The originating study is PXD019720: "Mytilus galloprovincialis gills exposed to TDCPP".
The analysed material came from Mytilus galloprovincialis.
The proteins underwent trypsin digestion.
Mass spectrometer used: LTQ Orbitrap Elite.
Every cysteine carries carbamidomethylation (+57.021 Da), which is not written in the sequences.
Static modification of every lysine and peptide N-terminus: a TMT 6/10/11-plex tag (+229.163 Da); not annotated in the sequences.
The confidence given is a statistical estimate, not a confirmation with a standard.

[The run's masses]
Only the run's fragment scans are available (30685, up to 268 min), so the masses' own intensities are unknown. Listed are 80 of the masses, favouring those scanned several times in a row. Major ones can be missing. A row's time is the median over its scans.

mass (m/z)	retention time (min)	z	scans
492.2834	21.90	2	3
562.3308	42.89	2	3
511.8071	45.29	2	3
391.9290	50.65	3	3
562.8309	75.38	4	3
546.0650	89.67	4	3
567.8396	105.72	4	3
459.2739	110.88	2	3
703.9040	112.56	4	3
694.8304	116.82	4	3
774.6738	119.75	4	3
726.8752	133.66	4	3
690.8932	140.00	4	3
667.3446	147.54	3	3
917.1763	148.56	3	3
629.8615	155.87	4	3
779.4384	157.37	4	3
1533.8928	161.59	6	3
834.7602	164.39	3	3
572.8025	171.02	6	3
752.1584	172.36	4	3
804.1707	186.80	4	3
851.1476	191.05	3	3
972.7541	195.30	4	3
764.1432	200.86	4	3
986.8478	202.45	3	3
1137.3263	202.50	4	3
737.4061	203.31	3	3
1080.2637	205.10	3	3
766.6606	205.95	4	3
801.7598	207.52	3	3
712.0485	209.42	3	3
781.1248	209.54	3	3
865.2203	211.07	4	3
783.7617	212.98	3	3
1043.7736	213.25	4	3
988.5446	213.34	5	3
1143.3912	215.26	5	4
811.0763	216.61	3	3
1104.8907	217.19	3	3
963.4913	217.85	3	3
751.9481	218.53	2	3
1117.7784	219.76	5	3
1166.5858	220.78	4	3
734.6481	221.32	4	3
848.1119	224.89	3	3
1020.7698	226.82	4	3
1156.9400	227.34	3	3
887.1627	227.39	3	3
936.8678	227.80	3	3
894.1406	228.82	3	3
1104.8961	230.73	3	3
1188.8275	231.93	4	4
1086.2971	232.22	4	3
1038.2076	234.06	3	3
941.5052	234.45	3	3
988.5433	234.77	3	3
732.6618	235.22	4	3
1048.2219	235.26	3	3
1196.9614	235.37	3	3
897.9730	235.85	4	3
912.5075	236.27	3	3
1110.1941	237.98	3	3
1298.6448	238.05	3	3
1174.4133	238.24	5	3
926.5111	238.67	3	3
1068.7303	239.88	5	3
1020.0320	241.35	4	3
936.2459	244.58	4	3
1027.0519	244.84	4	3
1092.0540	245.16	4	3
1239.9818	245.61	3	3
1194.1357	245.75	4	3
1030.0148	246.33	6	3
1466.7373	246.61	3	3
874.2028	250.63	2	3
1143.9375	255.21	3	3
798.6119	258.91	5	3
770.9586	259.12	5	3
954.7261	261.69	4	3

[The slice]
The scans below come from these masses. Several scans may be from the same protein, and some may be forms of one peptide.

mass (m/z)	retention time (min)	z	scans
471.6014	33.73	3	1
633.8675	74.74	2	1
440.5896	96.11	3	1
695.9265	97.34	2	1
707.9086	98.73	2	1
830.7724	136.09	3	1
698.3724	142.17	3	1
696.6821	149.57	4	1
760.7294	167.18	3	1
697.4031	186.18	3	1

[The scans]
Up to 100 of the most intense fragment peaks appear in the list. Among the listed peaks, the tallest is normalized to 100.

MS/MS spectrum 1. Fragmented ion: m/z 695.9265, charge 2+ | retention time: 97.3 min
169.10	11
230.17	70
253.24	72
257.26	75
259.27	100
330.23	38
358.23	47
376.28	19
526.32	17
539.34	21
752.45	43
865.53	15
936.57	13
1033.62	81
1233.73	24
Assigned peaks:
| m/z | ion |
|---|---|
| 1033.62 | y8 |
| 230.17 | cleaved tag |
| 358.23 | b1 |
| 752.45 | y5 |
| 330.23 | a1 |
| 539.34 | y2 |
| 376.28 | y1 |
| 526.32 | b3 |
| 865.53 | y6 |
| 936.57 | y7 |
| 169.10 | internal PA |
Top candidate: QPALGGVYK
Chance of being right: 0.99
Protein: Nicotinate phosphoribosyltransferase (MGAL_10B028760, A0A8B6D3L1)

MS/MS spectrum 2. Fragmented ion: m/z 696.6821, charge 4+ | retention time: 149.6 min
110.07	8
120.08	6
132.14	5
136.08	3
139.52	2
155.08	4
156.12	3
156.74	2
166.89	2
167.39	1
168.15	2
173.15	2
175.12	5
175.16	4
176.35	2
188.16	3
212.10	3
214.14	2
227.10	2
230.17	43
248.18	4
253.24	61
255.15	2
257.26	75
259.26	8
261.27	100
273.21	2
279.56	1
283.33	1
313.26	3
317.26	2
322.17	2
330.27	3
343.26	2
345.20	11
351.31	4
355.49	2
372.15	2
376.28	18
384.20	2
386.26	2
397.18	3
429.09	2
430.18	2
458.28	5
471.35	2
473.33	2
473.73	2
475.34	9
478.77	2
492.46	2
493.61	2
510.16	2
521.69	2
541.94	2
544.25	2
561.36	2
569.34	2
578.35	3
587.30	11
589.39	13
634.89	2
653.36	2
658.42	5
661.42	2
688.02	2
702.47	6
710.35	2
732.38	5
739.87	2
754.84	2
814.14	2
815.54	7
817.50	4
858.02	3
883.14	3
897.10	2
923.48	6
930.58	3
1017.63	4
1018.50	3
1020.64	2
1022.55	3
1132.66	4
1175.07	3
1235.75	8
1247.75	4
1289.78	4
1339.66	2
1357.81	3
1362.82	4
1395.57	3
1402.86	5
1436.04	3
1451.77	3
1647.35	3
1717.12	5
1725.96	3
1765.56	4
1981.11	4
Assigned peaks:
| m/z | ion |
|---|---|
| 230.17 | cleaved tag |
| 376.28 | y1 |
| 589.39 | y3 |
| 345.20 | b1 |
| 475.34 | y2 |
| 815.54 | b3 |
| 702.47 | y4 |
| 1402.86 | y8 |
| 458.28 | b2 |
| 1289.78 | y7 |
| 578.35 | b6^2 |
| 634.89 | b7^2 |
Top candidate: DLKPENLLLDDKLNVK
Chance of being right: 0.90
Protein: non-specific serine/threonine protein kinase (MGAL_10B087898, A0A8B6FYR4)

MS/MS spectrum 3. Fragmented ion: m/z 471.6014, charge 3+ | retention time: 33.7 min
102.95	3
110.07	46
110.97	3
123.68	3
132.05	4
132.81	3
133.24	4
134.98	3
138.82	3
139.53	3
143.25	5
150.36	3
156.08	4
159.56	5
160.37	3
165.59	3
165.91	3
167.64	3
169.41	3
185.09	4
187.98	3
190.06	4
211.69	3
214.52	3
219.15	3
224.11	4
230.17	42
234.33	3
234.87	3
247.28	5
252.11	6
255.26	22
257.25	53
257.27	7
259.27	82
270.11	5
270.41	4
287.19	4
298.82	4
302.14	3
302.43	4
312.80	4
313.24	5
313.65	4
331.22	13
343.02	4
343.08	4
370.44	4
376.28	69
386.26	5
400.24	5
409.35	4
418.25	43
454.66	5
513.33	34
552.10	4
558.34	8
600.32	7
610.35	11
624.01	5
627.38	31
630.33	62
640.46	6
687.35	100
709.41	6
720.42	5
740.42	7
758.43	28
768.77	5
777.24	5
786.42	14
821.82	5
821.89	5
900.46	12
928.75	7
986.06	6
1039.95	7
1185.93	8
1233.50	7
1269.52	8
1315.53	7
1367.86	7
Assigned peaks:
| m/z | ion |
|---|---|
| 687.35 | b5 |
| 376.28 | y1 |
| 630.33 | b4 |
| 110.07 | imm. H |
| 418.25 | b2 |
| 230.17 | cleaved tag |
| 513.33 | y2 |
| 627.38 | y3 |
| 758.43 | a6 |
| 786.42 | b6 |
| 331.22 | b1 |
| 900.46 | b7 |
| 610.35 | y3-17 |
| 252.11 | internal NH |
| 270.11 | internal PDG |
| 400.24 | b2-18 |
| 224.11 | internal NH-28 |
| 185.09 | internal SP |
Top candidate: TSPDGVNHK
Chance of being right: 0.99
Protein: Tumor necrosis factor ligand superfamily member 10 (MGAL_10B073140, A0A8B6DWZ2)

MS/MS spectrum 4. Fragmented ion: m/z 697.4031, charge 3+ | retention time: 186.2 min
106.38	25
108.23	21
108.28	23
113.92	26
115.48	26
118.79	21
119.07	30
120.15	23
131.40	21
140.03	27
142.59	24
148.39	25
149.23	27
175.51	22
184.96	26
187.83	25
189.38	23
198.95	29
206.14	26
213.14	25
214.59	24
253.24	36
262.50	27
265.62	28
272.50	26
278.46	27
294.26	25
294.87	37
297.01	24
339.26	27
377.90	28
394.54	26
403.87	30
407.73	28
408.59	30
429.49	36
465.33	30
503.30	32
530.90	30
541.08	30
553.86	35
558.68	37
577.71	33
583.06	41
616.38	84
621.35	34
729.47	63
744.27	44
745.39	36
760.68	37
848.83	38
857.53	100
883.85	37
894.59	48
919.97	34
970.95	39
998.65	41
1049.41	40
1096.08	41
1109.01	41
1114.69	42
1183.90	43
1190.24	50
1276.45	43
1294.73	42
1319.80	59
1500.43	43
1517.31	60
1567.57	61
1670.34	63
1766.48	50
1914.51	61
Assigned peaks:
| m/z | ion |
|---|---|
| 857.53 | b6 |
| 616.38 | b4 |
| 729.47 | b5 |
| 621.35 | y3 |
| 503.30 | b3 |
Top candidate: VSSLLQLEQIENMK
Chance of being right: 0.50
Protein: ADP-ribosylation factor-like protein 6 (MGAL_10B038969, A0A8B6FX86), if the peptide is right

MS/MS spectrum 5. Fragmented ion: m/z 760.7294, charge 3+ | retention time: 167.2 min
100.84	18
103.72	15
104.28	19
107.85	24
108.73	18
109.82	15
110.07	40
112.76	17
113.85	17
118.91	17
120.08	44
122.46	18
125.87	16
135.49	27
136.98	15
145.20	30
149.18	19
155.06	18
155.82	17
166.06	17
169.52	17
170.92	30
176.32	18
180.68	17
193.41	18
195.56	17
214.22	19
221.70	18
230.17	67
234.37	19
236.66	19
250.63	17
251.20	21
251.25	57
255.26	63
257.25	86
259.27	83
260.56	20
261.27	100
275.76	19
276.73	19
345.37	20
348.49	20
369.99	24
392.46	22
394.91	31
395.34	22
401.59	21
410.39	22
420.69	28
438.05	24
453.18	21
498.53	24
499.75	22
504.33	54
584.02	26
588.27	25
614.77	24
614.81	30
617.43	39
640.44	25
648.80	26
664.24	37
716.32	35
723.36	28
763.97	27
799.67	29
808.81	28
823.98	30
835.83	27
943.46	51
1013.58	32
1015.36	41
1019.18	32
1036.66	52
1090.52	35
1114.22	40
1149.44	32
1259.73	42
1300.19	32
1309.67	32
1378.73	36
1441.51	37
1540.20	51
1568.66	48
Assigned peaks:
| m/z | ion |
|---|---|
| 230.17 | cleaved tag |
| 504.33 | y3 |
| 943.46 | b6 |
| 120.08 | imm. F |
| 617.43 | y4 |
| 1090.52 | b7 |
| 716.32 | b3 |
Top candidate: YCYLGGFDGTSNVLAGK
Chance of being right: 0.90
Protein: Nicotinate phosphoribosyltransferase (MGAL_10B028760, A0A8B6D3L1)

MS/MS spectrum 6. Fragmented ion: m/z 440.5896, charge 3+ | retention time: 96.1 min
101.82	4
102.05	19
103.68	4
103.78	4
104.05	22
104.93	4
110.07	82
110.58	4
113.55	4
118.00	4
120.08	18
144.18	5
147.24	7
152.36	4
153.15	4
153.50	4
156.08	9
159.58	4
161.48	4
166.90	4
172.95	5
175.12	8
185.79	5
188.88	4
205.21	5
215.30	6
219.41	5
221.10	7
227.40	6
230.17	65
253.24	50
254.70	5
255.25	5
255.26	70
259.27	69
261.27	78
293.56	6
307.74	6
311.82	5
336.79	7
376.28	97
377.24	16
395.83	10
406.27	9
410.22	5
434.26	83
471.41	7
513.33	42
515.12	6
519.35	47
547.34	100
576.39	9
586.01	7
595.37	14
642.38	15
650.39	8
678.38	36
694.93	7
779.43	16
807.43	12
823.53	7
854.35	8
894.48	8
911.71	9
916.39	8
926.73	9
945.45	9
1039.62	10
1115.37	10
Assigned peaks:
| m/z | ion |
|---|---|
| 547.34 | b3 |
| 376.28 | y1 |
| 434.26 | b2 |
| 110.07 | imm. H |
| 230.17 | cleaved tag |
| 519.35 | a3 |
| 513.33 | y2 |
| 678.38 | b4 |
| 104.05 | imm. M |
| 102.05 | imm. E |
| 120.08 | imm. F |
| 779.43 | a5 |
| 377.24 | b1 |
| 642.38 | y3 |
| 807.43 | b5 |
| 406.27 | a2 |
| 650.39 | a4 |
Top candidate: FGLMEHK
Chance of being right: 0.99
Protein: BTB/POZ domain-containing protein 3/6 (MGAL_10B055409, A0A8B6BUM8)

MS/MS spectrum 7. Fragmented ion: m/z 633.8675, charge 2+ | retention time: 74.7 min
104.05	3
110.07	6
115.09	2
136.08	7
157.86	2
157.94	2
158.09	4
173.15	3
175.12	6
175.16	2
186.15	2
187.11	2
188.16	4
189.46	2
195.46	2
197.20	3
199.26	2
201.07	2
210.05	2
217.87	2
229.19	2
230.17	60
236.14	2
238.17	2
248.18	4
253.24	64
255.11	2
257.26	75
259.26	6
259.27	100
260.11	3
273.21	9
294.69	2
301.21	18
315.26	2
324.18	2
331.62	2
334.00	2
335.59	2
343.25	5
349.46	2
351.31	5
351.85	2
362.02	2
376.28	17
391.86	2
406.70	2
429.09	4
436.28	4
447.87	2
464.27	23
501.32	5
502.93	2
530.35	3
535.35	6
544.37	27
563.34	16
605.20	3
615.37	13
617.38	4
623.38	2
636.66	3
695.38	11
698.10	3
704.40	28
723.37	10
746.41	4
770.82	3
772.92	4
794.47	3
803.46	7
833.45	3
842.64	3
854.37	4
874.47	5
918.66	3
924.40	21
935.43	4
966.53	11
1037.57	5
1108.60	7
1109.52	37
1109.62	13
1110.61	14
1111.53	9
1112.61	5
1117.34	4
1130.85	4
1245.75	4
Assigned peaks:
| m/z | ion |
|---|---|
| 230.17 | cleaved tag |
| 704.40 | y4 |
| 544.37 | y3 |
| 464.27 | b2 |
| 301.21 | b1 |
| 376.28 | y1 |
| 563.34 | b3 |
| 966.53 | y6 |
| 695.38 | a4 |
| 723.37 | b4 |
| 273.21 | a1 |
| 136.08 | imm. Y |
| 803.46 | y5 |
| 535.35 | a3 |
| 436.28 | a2 |
Top candidate: AYVCPAK
Chance of being right: 0.95
Protein: Nicotinate phosphoribosyltransferase (MGAL_10B028760, A0A8B6D3L1)

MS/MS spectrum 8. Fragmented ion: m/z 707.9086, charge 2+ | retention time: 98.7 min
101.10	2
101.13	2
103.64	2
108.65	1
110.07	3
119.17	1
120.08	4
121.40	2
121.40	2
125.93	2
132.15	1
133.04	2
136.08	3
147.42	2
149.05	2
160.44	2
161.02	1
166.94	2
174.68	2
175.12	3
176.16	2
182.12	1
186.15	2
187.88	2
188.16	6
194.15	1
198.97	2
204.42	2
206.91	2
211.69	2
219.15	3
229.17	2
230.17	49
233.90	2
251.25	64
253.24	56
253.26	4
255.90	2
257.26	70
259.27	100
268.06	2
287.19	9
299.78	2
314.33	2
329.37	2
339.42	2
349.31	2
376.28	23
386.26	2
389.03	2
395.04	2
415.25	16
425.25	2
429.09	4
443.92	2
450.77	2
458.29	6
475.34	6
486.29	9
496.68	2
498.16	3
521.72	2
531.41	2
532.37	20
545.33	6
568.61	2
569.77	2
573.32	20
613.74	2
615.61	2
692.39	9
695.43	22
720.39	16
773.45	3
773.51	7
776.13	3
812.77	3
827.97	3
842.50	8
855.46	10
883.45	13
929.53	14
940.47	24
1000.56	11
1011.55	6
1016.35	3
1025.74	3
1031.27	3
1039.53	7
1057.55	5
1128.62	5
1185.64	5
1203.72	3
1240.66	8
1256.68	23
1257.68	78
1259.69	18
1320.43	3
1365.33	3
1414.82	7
Assigned peaks:
| m/z | ion |
|---|---|
| 230.17 | cleaved tag |
| 940.47 | b7 |
| 376.28 | y1 |
| 695.43 | y4 |
| 532.37 | y3 |
| 573.32 | b4 |
| 415.25 | b2 |
| 720.39 | b5 |
| 929.53 | y6 |
| 883.45 | b6 |
| 1000.56 | y7 |
| 855.46 | a6 |
| 486.29 | b3 |
| 287.19 | b1 |
| 692.39 | a5 |
| 842.50 | y5 |
| 1414.82 | precursor |
| 1039.53 | b8 |
| 475.34 | y2 |
| 1011.55 | a8 |
| 458.29 | a3 |
| 545.33 | a4 |
| 1128.62 | y8 |
| 120.08 | imm. F |
| 136.08 | imm. Y |
Top candidate: GQASFYGVK
Chance of being right: 0.99
Protein: BTB/POZ domain-containing protein 3/6 (MGAL_10B055409, A0A8B6BUM8)

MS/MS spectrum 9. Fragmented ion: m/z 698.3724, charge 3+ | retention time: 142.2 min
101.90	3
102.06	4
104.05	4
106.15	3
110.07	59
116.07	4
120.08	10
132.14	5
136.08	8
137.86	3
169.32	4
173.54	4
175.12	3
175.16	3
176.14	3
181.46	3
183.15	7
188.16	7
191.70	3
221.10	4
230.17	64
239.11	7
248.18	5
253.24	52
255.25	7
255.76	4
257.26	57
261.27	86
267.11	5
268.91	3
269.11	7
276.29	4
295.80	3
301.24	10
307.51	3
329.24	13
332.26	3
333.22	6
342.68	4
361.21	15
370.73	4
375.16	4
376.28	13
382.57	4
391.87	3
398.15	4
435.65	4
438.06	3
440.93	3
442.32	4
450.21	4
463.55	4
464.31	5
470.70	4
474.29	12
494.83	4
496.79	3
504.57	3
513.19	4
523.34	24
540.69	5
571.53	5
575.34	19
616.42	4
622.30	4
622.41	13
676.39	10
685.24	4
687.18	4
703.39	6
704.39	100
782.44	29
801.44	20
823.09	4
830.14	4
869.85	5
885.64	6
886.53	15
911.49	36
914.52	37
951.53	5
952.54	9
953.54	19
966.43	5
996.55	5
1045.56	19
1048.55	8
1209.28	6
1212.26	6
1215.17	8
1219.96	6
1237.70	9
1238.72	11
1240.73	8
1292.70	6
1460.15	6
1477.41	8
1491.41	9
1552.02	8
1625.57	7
Assigned peaks:
| m/z | ion |
|---|---|
| 704.39 | b4 |
| 230.17 | cleaved tag |
| 110.07 | imm. H |
| 914.52 | b6 |
| 911.49 | y5 |
| 782.44 | y4 |
| 523.34 | y2 |
| 801.44 | b5 |
| 575.34 | b3 |
| 1045.56 | b7 |
| 361.21 | b1 |
| 886.53 | a6 |
| 376.28 | y1 |
| 622.41 | y3 |
| 474.29 | b2 |
| 676.39 | a4 |
| 120.08 | imm. F |
| 1048.55 | y6 |
| 333.22 | a1 |
| 104.05 | imm. M |
| 102.06 | imm. E |
| 398.15 | internal MHE |
Top candidate: MLTEPIMHECVFK
Chance of being right: 0.99
Protein: eIF4G (A0A140D2S1)

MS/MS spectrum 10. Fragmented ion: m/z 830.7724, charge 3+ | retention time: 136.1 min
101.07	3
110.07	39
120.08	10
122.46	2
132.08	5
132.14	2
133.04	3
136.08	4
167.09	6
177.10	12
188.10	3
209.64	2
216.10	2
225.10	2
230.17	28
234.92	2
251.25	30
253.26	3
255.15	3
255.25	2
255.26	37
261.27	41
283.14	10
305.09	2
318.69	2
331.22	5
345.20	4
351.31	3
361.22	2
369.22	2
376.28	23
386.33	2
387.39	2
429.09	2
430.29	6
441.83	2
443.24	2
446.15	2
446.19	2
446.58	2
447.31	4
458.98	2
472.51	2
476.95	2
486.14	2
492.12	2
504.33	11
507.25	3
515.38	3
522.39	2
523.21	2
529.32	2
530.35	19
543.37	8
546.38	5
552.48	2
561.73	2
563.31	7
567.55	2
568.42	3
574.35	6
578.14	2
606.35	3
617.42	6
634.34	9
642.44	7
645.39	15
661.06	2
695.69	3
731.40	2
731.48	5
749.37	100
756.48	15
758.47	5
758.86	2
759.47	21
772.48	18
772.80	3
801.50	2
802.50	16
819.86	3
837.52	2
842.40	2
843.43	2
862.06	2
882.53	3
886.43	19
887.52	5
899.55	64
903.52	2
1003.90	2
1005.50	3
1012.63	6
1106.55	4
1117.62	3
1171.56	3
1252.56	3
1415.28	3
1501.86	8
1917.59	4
Assigned peaks:
| m/z | ion |
|---|---|
| 749.37 | b5 |
| 899.55 | y6 |
| 110.07 | imm. H |
| 230.17 | cleaved tag |
| 376.28 | y1 |
| 886.43 | b6 |
| 802.50 | y5 |
| 504.33 | y2 |
| 120.08 | imm. F |
| 283.14 | internal PGQ |
| 634.34 | b4 |
| 563.31 | b3 |
| 1012.63 | y7 |
| 617.42 | y3 |
| 345.20 | b1 |
| 101.07 | imm. Q |
| 882.53 | y6-17 |
| 606.35 | a4 |
| 188.10 | internal TN-28 |
| 216.10 | internal TN |
| 446.19 | internal TNTE |
Top candidate: DFAADHFTNTELPGQLQK
Chance of being right: 0.99
Protein: RIIa domain-containing protein (MGAL_10B078375, A0A8B6C694)

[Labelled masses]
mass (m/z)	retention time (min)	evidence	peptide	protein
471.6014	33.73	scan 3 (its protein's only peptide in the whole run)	TSPDGVNHK	Tumor necrosis factor ligand superfamily member 10 (A0A8B6DWZ2) (rests on one peptide)
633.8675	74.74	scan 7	AYVCPAK	Nicotinate phosphoribosyltransferase (A0A8B6D3L1)
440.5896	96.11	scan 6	FGLMEHK	BTB/POZ domain-containing protein 3/6 (A0A8B6BUM8)
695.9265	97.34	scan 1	QPALGGVYK	Nicotinate phosphoribosyltransferase (A0A8B6D3L1)
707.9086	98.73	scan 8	GQASFYGVK	BTB/POZ domain-containing protein 3/6 (A0A8B6BUM8)
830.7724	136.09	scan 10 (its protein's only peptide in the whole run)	DFAADHFTNTELPGQLQK	RIIa domain-containing protein (A0A8B6C694) (rests on one peptide)
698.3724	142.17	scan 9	MLTEPIMHECVFK	eIF4G (A0A140D2S1)
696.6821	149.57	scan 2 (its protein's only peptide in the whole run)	DLKPENLLLDDKLNVK	non-specific serine/threonine protein kinase (A0A8B6FYR4) (rests on one peptide)
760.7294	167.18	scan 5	YCYLGGFDGTSNVLAGK	Nicotinate phosphoribosyltransferase (A0A8B6D3L1)
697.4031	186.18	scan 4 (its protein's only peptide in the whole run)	VSSLLQLEQIENMK (only a guess)	ADP-ribosylation factor-like protein 6 (A0A8B6FX86), if the peptide is right (rests on one peptide)

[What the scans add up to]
- Scans 1, 5 and 7: 3 peptides of Nicotinate phosphoribosyltransferase (MGAL_10B028760, A0A8B6D3L1). These scans cover residues 192-208, 394-402 and 470-476 of its 550 residues.
- Scans 6 and 8: 2 peptides of BTB/POZ domain-containing protein 3/6 (MGAL_10B055409, A0A8B6BUM8). These scans cover residues 243-249 and 504-512 of its 551 residues.